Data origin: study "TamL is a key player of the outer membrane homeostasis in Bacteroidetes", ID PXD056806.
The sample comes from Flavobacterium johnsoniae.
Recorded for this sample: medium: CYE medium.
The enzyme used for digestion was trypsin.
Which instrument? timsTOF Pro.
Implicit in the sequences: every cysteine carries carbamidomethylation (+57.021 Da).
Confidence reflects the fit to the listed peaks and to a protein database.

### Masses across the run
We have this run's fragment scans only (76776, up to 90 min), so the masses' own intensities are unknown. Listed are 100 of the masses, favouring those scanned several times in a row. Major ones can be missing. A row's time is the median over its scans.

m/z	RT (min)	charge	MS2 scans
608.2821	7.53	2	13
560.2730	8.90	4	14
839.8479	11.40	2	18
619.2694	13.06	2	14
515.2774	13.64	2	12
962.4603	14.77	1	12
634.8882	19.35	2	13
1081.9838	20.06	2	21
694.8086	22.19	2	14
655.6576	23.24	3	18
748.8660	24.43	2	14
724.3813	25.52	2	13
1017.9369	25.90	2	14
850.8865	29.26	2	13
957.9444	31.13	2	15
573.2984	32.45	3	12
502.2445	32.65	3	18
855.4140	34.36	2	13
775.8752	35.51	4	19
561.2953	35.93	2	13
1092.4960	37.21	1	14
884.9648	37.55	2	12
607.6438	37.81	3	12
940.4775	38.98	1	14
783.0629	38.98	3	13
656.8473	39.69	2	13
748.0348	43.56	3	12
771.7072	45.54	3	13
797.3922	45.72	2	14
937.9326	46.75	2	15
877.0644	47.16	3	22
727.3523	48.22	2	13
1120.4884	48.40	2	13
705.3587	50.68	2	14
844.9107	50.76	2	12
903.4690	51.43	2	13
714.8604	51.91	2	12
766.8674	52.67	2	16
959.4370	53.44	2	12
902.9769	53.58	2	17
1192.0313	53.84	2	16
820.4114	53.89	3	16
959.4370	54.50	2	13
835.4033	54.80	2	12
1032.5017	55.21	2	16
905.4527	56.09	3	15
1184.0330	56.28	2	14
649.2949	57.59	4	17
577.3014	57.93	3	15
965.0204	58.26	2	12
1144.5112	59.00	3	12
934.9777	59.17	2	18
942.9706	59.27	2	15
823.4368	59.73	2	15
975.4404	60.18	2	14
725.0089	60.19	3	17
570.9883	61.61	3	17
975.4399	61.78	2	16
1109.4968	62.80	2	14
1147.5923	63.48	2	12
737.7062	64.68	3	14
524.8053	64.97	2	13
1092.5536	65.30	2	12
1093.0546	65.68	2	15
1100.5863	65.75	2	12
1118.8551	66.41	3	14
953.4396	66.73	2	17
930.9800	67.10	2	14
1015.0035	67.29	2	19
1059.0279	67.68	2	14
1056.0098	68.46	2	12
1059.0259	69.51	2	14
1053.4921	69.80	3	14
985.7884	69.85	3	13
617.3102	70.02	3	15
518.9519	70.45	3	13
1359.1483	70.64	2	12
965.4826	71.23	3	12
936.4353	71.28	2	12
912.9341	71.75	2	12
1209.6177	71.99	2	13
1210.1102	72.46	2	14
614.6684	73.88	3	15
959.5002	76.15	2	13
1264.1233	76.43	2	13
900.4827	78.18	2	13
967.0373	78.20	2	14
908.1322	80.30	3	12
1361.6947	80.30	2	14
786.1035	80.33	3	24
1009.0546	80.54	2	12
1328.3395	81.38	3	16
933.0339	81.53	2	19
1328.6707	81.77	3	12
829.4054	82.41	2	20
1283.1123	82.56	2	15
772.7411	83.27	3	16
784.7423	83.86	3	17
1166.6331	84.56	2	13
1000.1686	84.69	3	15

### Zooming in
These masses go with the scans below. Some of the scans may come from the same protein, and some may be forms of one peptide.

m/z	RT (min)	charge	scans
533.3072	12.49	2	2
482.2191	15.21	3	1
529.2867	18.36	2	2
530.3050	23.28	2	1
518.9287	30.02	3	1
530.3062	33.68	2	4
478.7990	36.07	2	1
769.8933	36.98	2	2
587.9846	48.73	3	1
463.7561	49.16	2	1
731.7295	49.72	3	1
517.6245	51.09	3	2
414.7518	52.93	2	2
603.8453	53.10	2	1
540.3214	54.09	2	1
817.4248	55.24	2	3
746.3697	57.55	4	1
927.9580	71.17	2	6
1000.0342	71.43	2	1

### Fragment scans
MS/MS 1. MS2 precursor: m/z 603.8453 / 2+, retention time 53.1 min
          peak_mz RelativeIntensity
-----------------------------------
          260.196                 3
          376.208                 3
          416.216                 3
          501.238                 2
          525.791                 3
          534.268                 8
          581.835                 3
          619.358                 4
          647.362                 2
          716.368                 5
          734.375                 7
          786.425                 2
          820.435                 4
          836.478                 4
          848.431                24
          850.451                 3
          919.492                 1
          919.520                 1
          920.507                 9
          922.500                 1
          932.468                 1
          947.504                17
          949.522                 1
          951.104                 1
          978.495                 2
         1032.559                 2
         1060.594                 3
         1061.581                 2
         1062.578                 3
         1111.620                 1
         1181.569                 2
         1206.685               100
Peak assignments: y2 +LK (260.196); y7 (836.478); y9++ +VD (525.791); b4 (534.268); b5 +L (647.362); b6 +S (734.375); b7 +N (848.431); b8 +V (947.504); b9 +L (1060.594); y9-H2O (1032.559); b6-H2O (716.368); a5 (619.358); a7 (820.435); precursor (1206.685)
Assignment: RVDYLSNVLK
Reliability: 99%

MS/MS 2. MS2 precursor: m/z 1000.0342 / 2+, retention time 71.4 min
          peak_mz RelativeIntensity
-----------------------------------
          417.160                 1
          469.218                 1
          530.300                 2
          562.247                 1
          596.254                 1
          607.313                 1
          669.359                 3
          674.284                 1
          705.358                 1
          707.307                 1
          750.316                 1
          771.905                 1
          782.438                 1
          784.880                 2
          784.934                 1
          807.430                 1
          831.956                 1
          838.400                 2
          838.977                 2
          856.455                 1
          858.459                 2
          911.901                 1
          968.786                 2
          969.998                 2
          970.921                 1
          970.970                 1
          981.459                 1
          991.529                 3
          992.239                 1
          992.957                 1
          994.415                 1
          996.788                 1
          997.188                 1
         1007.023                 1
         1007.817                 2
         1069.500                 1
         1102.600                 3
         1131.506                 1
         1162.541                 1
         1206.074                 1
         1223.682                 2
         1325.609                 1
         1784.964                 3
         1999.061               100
Peak assignments: y4 (530.300); y9 (1102.600); y15 (1784.964); b6 (669.359); b7 +L (782.438); b14++ (784.934); precursor-NH3++ (991.529); precursor (1999.061)
Assignment: VDLINNLDPAKFEVQQR
Reliability: 90%

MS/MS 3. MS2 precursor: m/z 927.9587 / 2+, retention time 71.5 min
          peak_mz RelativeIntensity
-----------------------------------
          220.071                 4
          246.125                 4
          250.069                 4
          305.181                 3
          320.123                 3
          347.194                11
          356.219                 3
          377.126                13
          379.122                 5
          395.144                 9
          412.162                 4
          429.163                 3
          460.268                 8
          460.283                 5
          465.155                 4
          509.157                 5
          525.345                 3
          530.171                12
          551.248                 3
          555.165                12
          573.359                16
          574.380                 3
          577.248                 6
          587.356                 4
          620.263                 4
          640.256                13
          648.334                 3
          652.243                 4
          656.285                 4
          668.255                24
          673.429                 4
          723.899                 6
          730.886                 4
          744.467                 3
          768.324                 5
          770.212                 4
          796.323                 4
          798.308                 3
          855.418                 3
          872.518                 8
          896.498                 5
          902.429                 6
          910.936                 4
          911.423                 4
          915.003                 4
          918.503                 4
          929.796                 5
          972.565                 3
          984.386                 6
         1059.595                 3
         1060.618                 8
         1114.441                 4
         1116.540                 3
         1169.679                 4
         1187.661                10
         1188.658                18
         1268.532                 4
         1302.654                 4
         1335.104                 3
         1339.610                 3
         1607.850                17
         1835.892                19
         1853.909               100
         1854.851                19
Peak assignments: y3 +EAK (347.194); y4 +L (460.283); y5 +I (573.359); y9 (972.565); y10 +S (1059.595); y11 +Q (1187.661); y13++ +CI (730.886); y14 +F (1607.850); b3 +CSF (395.144); b4 +C (555.165); b5 +I (668.255); b6 +Q (796.323); b8 +ST (984.386); b3-H2O (377.126); a2 (220.071); a5 (640.256); internal-ILE (356.219)
Assignment: CSFCIQSTQAVILEAK
Reliability: 99%

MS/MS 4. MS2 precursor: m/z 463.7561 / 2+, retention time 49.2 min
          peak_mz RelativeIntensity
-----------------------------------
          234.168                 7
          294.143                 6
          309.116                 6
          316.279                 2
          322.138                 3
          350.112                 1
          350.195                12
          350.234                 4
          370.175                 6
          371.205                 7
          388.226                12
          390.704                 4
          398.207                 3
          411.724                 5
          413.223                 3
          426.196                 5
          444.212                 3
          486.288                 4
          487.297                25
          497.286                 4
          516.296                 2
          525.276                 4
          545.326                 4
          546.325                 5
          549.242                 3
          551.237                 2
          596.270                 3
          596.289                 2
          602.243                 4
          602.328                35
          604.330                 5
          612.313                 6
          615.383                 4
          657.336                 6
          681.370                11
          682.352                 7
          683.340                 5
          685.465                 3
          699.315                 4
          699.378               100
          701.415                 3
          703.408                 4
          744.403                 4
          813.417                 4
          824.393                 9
Peak assignments: y3 +NVR (388.226); y4 +V (487.297); y5 +D (602.328); y6 +P (699.378); y6++ (350.195); y7 +N (813.417); y3-NH3 (371.205); y6-H2O (681.370); y6-NH3 (682.352); y7-H2O++ (398.207); internal-NPDV (426.196)
Assignment: LNPDVNVR
Reliability: 99%

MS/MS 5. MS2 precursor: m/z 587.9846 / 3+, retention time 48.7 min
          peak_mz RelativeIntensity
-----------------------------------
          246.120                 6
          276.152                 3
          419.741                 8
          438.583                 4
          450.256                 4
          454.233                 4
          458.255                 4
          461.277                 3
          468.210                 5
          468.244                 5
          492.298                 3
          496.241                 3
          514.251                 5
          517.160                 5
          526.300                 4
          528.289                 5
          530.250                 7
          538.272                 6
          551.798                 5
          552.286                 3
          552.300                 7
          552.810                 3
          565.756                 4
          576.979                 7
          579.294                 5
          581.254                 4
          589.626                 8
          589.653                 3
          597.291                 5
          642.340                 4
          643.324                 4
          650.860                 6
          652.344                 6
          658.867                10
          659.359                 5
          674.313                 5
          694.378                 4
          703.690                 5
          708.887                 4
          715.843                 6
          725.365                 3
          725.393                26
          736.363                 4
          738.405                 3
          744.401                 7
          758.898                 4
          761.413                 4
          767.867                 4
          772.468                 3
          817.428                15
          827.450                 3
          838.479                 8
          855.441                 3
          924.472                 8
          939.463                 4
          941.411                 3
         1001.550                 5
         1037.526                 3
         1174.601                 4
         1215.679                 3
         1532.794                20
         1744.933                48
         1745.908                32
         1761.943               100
Peak assignments: y2 +EK (276.152); y6 (725.393); y7 +L (838.479); y7++ (419.741); y8 +Y (1001.550); y9++ +T (551.798); y10 +I (1215.679); y11++ +T (658.867); y13 +TD (1532.794); y14++ +T (817.428); b7 (761.413); b8 +Y (924.472); b10 +LH (1174.601); b5-NH3 (530.250); b6-H2O (642.340); b6-NH3 (643.324); b10-NH3++ (579.294); precursor (1761.943); y9++ M+1 (552.300)
Assignment: KTTDTITYLHQIAEK
Reliability: 99%

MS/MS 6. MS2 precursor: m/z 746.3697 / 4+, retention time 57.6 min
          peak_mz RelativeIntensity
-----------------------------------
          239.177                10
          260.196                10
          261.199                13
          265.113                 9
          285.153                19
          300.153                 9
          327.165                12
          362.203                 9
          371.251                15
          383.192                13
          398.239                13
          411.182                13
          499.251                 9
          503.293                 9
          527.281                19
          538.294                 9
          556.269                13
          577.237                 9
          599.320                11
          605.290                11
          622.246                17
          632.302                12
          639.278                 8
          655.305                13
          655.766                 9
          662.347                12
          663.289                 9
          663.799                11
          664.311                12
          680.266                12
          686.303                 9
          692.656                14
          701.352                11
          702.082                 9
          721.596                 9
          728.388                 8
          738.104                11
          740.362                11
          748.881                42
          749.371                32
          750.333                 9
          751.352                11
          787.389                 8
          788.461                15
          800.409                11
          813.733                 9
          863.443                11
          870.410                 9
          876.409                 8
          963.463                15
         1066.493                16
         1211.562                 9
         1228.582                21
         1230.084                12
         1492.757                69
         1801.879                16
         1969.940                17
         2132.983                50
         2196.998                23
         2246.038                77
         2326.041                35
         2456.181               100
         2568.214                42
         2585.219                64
Peak assignments: y2 +IK (260.196); y4 +YD (538.294); y5 +Y (701.352); y10 (1211.562); y11++ +D (663.799); y15 (1801.879); y19++ (1066.493); y20 +N (2246.038); y22 +PI (2456.181); y22++ (1228.582); y23 +E (2585.219); y26++++ +QGI (721.596); b3 +VQG (285.153); b4 +I (398.239); b5 +E (527.281); y17-H2O (1969.940); y23-NH3 (2568.214); b19-NH3++ (963.463); internal-GIE (300.153)
Assignment: VQGIEPINGSDAYAIKDGNTTHYYDIK
Reliability: 90%

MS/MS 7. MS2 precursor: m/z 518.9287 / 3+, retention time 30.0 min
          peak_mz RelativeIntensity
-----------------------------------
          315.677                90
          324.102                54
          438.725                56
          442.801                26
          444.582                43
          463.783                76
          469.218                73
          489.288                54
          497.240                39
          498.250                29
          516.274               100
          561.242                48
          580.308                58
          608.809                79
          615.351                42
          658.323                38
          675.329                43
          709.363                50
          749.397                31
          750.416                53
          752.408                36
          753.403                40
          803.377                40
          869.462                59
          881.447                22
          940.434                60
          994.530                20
Peak assignments: y5 (516.274); y6 +V (615.351); y7 +H (752.408); y8 +E (881.447); y9 +L (994.530); b4 (561.242); b6 +LE (803.377); b7 +H (940.434)
Assignment: M[Oxidation]YHLLEHVGTKPN
Reliability: 90%

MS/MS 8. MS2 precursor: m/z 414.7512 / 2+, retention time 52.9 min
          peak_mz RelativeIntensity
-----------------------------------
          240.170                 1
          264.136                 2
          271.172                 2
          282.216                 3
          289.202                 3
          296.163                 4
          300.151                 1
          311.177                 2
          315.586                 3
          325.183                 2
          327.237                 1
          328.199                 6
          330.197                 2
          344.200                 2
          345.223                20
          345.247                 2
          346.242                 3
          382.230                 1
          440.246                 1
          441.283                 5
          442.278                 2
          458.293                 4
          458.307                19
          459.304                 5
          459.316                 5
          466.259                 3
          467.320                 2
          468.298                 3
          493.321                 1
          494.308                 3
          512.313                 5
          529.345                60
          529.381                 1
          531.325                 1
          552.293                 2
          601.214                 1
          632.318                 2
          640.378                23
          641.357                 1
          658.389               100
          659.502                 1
Peak assignments: y3 +GLR (345.223); y4 +L (458.307); y5 +A (529.345); y6 +E (658.389); b3 +GLE (300.151); y2-NH3 (271.172); y3-NH3 (328.199); y4-NH3 (441.283); y5-NH3 (512.313); y6-H2O (640.378); y6-NH3 (641.357); b5-H2O (466.259)
Assignment: GLEALGLR
Reliability: 99%

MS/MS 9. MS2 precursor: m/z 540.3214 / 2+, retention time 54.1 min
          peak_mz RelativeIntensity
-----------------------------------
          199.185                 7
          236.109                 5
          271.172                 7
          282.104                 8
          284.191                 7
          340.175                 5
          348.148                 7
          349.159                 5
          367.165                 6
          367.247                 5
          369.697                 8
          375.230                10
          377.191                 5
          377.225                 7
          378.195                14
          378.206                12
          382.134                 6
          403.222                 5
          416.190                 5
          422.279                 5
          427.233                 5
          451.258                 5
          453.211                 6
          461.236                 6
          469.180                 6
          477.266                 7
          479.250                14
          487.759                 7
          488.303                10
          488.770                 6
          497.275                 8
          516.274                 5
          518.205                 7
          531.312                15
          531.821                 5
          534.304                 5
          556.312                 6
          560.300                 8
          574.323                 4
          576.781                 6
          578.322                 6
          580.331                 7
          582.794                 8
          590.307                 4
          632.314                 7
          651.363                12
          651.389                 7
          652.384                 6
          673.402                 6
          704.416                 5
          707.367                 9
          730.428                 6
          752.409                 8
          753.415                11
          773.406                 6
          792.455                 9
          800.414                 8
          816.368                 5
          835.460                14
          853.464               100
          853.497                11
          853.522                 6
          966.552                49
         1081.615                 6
Peak assignments: y4 (488.303); y5 +Y (651.363); y6 +T (752.409); y7 +T (853.464); y7++ (427.233); y8 +L (966.552); y7-H2O (835.460); b5-H2O (574.323); precursor-H2O++ (531.312); internal-TYL (378.195); internal-TYLV (477.266)
Assignment: ILTTYLVEK
Reliability: 99%

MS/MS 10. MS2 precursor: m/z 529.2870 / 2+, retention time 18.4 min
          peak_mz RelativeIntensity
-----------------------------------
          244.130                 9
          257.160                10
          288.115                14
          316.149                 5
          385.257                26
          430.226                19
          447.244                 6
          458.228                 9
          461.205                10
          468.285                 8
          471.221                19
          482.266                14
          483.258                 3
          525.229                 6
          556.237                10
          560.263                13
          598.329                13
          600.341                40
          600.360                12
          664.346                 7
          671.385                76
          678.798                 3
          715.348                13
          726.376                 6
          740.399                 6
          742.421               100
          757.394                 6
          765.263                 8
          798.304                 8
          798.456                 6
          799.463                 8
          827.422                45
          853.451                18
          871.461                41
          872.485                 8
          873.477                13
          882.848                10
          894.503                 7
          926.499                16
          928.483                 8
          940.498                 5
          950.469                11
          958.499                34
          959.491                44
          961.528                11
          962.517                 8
Peak assignments: y3 +PIR (385.257); y5 +TN (600.341); y6 +A (671.385); y7 +A (742.421); y8 +E (871.461); y9 +S (958.499); b3 +VSE (316.149); b5 +AA (458.228); y4-NH3 (482.266); y8-H2O (853.451); y9-H2O (940.498); internal-AAT (244.130)
Assignment: VSEAATNPIR
Reliability: 99%

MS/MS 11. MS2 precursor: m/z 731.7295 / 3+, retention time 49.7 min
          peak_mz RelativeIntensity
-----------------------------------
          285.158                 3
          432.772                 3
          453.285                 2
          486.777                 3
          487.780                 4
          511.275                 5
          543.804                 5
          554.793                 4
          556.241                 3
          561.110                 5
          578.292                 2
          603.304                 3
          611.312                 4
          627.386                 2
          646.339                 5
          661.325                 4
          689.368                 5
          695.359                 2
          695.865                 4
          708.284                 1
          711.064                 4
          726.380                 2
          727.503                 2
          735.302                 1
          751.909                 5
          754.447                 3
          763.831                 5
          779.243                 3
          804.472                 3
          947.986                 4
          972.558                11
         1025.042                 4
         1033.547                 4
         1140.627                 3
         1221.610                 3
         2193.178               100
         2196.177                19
Peak assignments: y5 (578.292); y7 +IL (804.472); y9 +PA (972.558); y9++ (486.777); y10++ +N (543.804); y17++ (947.986); b7 (754.447); b11 (1221.610); b11++ (611.312); b13++ +PA (695.359); b14++ +I (751.909); y6-CH4SO (627.386); precursor (2193.178); b13++ M+1 (695.865)
Assignment: KLGQVVEHESNPAILGM[Oxidation]INK
Reliability: 90%

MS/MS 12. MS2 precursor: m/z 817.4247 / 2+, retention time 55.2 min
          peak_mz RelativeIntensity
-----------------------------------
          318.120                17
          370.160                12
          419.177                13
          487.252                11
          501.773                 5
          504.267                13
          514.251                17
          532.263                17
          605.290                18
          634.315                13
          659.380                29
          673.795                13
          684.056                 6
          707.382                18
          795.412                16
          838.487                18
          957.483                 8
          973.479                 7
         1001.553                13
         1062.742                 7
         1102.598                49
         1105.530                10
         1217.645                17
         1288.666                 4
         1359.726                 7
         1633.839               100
Peak assignments: y7 (838.487); y8 +Y (1001.553); y9 +T (1102.598); b4 (419.177); b5 +I (532.263); y6-H2O (707.382); b5-H2O (514.251); a5 (504.267)
Assignment: TTDTITYLHQIAEK
Reliability: 90%

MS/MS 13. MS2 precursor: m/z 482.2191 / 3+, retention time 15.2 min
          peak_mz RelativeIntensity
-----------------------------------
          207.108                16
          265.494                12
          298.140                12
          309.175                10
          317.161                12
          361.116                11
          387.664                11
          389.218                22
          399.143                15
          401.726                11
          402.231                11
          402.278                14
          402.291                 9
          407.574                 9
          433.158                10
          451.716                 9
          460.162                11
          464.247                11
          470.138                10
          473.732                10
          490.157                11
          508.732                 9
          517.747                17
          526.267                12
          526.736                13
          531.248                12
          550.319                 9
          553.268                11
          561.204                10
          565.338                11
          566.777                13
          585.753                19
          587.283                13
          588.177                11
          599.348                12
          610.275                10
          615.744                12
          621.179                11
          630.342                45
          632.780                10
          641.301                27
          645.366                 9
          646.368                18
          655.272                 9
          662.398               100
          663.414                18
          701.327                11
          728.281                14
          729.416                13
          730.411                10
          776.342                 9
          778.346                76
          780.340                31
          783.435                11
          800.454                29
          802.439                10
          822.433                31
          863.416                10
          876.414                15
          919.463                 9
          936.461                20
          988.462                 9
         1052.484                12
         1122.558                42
Peak assignments: y3 +KVR (402.278); y4 +Y (565.338); y5 +P (662.398); y6 +C (822.433); y7 +N (936.461); y10++ +CAN (641.301); y5-NH3 (645.366); y7-NH3 (919.463); y10-NH3++ (632.780); internal-PYK (389.218); internal-CANN (460.162)
Assignment: YCANNCPYKVR
Reliability: 99%

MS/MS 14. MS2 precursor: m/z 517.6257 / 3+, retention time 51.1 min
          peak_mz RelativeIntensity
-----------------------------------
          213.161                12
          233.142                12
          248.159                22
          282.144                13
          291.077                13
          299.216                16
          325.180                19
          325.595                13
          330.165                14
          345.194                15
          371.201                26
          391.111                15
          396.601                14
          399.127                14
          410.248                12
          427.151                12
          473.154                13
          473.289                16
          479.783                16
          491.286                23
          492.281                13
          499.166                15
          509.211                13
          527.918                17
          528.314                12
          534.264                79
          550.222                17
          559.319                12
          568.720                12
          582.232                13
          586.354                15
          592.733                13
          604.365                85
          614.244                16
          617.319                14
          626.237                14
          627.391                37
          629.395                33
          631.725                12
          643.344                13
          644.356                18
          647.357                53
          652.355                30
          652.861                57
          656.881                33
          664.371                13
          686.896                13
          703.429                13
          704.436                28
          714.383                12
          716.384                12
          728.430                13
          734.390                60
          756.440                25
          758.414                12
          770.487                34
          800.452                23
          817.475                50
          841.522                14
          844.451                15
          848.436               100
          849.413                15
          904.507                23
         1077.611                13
Compared with scan 1, this peptide measures about 344.18 Da heavier. The peaks in common include scan 1's b4, b5, b6 and b7. Moved by the same mass: that scan's y2 to 604.365 (y5 here).
Peak assignments: y2 +TK (248.159); y4 +KD (491.286); y5 +L (604.365); y6 +V (703.429); y7 +N (817.475); y8 +S (904.507); b3 +RVD (371.201); b4 +Y (534.264); b5 +L (647.357); b6 +S (734.390); b7 +N (848.436); b11++ (652.355); y5-H2O (586.354); y7-NH3 (800.452); b6-H2O (716.384); b11-H2O++ (643.344); internal-VL (213.161)
Assignment: RVDYLSNVLKDTK
Reliability: 99%

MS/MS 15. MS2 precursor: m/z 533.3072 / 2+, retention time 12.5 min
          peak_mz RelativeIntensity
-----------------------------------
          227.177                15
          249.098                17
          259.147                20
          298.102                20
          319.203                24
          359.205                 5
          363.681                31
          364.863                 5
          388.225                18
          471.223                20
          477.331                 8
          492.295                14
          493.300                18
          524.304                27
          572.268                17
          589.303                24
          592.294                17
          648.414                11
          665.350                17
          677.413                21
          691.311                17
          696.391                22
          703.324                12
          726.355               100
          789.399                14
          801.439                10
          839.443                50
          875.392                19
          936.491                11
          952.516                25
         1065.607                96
Peak assignments: y5 (589.303); y6 +H (726.355); y6++ (363.681); y7 +I (839.443); y8 +L (952.516); b2 +IL (227.177); y5-NH3 (572.268); precursor-H2O++ (524.304); precursor (1065.607); internal-LIHQ (492.295)
Assignment: ILIHQANEK
Reliability: 99%

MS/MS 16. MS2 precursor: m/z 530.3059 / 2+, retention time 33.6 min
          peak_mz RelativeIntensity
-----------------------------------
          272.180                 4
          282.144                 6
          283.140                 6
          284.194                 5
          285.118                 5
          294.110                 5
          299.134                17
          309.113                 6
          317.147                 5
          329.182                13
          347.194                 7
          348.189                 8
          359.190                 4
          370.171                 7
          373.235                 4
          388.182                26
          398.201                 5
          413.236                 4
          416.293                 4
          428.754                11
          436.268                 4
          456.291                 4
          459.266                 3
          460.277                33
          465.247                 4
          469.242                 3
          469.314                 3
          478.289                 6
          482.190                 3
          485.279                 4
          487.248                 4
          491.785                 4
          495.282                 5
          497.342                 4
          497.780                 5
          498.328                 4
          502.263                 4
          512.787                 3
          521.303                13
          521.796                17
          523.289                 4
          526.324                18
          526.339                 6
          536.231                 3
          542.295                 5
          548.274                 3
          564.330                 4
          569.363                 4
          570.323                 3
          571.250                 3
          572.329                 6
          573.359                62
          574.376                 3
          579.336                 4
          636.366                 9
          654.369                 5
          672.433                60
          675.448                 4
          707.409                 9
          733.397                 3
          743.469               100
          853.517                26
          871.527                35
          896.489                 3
Against scan 3, the neutral mass is about 795.31 Da lighter. Shared peaks include scan 3's y3, y4 and y5.
Peak assignments: y3 +EAK (347.194); y4 +L (460.277); y5 +I (573.359); y6 +V (672.433); y7 +A (743.469); y8 +Q (871.527); y8++ (436.268); b3 +STQ (317.147); b4 +A (388.182); b5 +V (487.248); y3-H2O (329.182); y8-H2O (853.517); b3-H2O (299.134); b4-H2O (370.171); b5-H2O (469.242); precursor-H2O++ (521.303); precursor-NH3++ (521.796)
Assignment: STQAVILEAK
Reliability: 99%

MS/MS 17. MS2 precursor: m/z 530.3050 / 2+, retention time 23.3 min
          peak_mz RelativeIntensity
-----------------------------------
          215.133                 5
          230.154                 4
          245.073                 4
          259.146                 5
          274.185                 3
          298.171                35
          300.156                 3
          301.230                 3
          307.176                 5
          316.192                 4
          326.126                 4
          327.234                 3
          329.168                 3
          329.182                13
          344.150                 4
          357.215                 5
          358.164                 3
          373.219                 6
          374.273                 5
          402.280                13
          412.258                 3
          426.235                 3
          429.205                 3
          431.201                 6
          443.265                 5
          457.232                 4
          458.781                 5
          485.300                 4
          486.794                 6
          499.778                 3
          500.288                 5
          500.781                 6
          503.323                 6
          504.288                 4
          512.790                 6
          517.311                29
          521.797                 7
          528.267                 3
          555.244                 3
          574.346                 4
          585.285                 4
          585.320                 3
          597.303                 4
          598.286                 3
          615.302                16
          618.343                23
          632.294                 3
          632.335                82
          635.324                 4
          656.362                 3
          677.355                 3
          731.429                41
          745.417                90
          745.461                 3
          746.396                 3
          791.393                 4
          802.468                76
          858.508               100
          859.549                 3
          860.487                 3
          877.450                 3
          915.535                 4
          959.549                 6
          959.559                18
Peak assignments: y3 +VKK (374.273); y4 +E (503.323); y5 +D (618.343); y6 +I (731.429); y7 +A (802.468); y8 +I (915.535); y9++ +G (486.794); b4 (329.182); y4-H2O (485.300); y6-H2O++ (357.215); a3 (230.154); precursor-NH3++ (521.797); internal-AID (300.156); internal-IDEV (457.232)
Assignment: SGIAIDEVKK
Reliability: 99%
Likely also present: TTLIDDKVR, 2+, precursor 530.80. Ions: y2 (274.185); y3 (402.280); y4 (517.311); y5 (632.335); y6 (745.417); y7 (858.508); y8 (959.549)

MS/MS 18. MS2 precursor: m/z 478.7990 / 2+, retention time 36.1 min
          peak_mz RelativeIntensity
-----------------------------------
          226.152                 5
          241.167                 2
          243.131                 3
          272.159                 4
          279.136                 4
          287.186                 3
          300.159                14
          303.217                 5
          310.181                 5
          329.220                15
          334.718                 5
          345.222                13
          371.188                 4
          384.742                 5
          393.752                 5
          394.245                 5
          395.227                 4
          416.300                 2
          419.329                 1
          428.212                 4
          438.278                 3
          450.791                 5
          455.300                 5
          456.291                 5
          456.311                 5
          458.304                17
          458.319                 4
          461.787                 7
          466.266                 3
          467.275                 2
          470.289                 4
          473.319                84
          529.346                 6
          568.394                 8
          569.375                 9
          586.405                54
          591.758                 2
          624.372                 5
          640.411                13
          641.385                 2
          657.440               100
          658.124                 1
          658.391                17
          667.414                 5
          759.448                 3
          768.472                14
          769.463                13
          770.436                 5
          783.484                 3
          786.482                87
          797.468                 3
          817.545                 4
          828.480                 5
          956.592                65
Relative to scan 8, this peptide measures about 128.10 Da heavier. Shared peaks include scan 8's b3. Moved by the same mass: that scan's y3 to 473.319 (y4 here), y4 to 586.405 (y5 here), y5 to 657.440 (y6 here), y6 to 786.482 (y7 here).
Peak assignments: y2 +RK (303.217); y3 +L (416.300); y4 +G (473.319); y5 +L (586.405); y6 +A (657.440); y6++ (329.220); y7 +E (786.482); y7++ (393.752); b3 +GLE (300.159); b4 +A (371.188); y4-NH3 (456.291); y5-NH3 (569.375); y6-NH3 (640.411); y7-H2O (768.472); y7-NH3 (769.463); y7-H2O++ (384.742); b5-H2O (466.266); a3 (272.159); precursor-NH3++ (470.289); precursor (956.592)
Assignment: GLEALGLRK
Reliability: 99%

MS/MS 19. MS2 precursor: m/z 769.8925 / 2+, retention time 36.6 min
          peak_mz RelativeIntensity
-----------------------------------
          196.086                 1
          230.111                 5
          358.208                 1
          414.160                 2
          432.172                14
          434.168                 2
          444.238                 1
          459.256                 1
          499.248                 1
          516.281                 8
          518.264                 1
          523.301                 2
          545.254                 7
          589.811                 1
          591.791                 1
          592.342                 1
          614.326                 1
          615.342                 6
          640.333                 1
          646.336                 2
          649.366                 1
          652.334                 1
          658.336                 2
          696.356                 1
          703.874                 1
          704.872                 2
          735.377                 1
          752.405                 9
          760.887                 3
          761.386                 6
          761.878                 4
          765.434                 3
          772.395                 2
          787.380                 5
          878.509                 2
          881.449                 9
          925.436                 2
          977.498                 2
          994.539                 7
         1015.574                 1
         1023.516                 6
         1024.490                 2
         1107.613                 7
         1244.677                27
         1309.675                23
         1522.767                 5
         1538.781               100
Relative to scan 7, the neutral mass is about 15.99 Da lighter. The peaks in common include scan 7's y5, y6, y7, y8 and y9. Shifted by that mass: scan 7's b4 to 545.254, b6 to 787.380.
Peak assignments: y2 +PN (230.111); y3 +K (358.208); y4 +T (459.256); y5 +G (516.281); y6 +V (615.342); y7 +H (752.405); y8 +E (881.449); y9 +L (994.539); y10 +L (1107.613); y11 +H (1244.677); b3 +MYH (432.172); b4 +L (545.254); b5 +L (658.336); b6 +E (787.380); b8 +HV (1023.516); b11 +GTK (1309.675); b12++ +P (703.874); y5-NH3 (499.248); y7-NH3 (735.377); y9-NH3 (977.498); y11-NH3++ (614.326); b3-H2O (414.160); b5-H2O (640.333); b11-H2O++ (646.336); precursor-H2O++ (760.887); precursor-NH3++ (761.386); precursor (1538.781)
Assignment: MYHLLEHVGTKPN
Reliability: 99%

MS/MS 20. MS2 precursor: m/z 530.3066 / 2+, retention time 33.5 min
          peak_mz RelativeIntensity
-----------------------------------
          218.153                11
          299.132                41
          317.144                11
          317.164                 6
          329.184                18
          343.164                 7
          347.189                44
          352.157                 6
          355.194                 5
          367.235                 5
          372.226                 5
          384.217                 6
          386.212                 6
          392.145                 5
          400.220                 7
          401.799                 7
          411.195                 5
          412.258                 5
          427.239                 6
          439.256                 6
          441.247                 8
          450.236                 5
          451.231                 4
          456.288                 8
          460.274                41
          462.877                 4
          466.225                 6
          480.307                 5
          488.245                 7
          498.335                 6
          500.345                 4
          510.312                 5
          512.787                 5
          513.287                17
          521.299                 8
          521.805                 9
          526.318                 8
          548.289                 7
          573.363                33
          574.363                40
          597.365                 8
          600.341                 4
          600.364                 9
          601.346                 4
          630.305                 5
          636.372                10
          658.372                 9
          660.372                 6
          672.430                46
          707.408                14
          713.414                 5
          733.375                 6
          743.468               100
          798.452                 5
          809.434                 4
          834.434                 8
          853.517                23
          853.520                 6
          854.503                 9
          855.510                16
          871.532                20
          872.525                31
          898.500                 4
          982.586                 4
Same precursor as scan 16 and at about the same time. The peaks in common include scan 16's b3, y3, y4, y5, y6, y7 and y8.
Peak assignments: y2 +AK (218.153); y3 +E (347.189); y4 +L (460.274); y5 +I (573.363); y6 +V (672.430); y7 +A (743.468); y8 +Q (871.532); b3 +STQ (317.144); b6 +AVI (600.341); b7 +L (713.414); y3-H2O (329.184); y8-H2O (853.517); y8-NH3 (854.503); b3-H2O (299.132); precursor-H2O++ (521.299); internal-TQAV (400.220); internal-QAVI (412.258); precursor-H2O++ M+1 (521.805)
Assignment: STQAVILEAK
Reliability: 99%

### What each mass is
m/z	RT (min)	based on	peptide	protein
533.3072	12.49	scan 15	ILIHQANEK	Beta-ketoacyl-acyl-carrier-protein synthase I (A5FMT1)
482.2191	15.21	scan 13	YCANNCPYKVR	4Fe-4S ferredoxin, iron-sulfur binding domain protein (A5FJF2)
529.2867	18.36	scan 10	VSEAATNPIR	UDP-N-acetylmuramate: L-alanyl-gamma-D-glutamyl-meso-diaminopimelate ligase (A0A1M5LBA5)
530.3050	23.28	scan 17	SGIAIDEVKK	Beta-ketoacyl-acyl-carrier-protein synthase I (A5FMT1)
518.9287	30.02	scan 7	M[Oxidation]YHLLEHVGTKPN	4Fe-4S ferredoxin, iron-sulfur binding domain protein (A5FJF2)
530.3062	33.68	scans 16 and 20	STQAVILEAK	4Fe-4S ferredoxin, iron-sulfur binding domain protein (A5FJF2)
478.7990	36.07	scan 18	GLEALGLRK	rpmD
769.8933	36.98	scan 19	MYHLLEHVGTKPN	4Fe-4S ferredoxin, iron-sulfur binding domain protein (A5FJF2)
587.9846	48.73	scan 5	KTTDTITYLHQIAEK	DUF58 domain-containing protein (A0A1M5GWH3)
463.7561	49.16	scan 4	LNPDVNVR	4Fe-4S ferredoxin, iron-sulfur binding domain protein (A5FJF2)
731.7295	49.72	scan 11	KLGQVVEHESNPAILGM[Oxidation]INK	rpmD
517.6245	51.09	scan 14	RVDYLSNVLKDTK	ribonucleoside-diphosphate reductase (A5FCJ5)
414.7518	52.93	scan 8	GLEALGLR	rpmD
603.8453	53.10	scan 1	RVDYLSNVLK	ribonucleoside-diphosphate reductase (A5FCJ5)
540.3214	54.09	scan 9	ILTTYLVEK	DUF58 domain-containing protein (A0A1M5GWH3)
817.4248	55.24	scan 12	TTDTITYLHQIAEK	DUF58 domain-containing protein (A0A1M5GWH3)
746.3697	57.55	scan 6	VQGIEPINGSDAYAIKDGNTTHYYDIK	Peptidase subfamily M16B-like protein (A5FJP3)
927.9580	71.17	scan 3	CSFCIQSTQAVILEAK	4Fe-4S ferredoxin, iron-sulfur binding domain protein (A5FJF2)
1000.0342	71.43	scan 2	VDLINNLDPAKFEVQQR	MFS transporter, DHA2 family, multidrug resistance protein (A0A1M6WX80)

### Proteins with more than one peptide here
- Scans 1 and 14: 2 peptides of ribonucleoside-diphosphate reductase (Fjoh_4066, A5FCJ5). These scans cover residues 129-141 of its 324 residues.
- Scans 3, 4, 7, 13, 16, 19 and 20: 5 peptides of 4Fe-4S ferredoxin, iron-sulfur binding domain protein (Fjoh_1635, A5FJF2). These scans cover residues 884-894, 920-927, 935-950 and 997-1009 of its 1019 residues.
- Scans 5, 9 and 12: 3 peptides of DUF58 domain-containing protein (SAMN05444388_101599, A0A1M5GWH3). These scans cover residues 169-183 and 296-304 of its 308 residues.
- Scans 8, 11 and 18: 3 peptides of Large ribosomal subunit protein uL30 (rpmD, A5FN03). These scans cover residues 22-49 of its 60 residues.
- Scans 15 and 17: 2 peptides of Beta-ketoacyl-acyl-carrier-protein synthase I (Fjoh_0446, A5FMT1). These scans cover residues 256-274 of its 352 residues.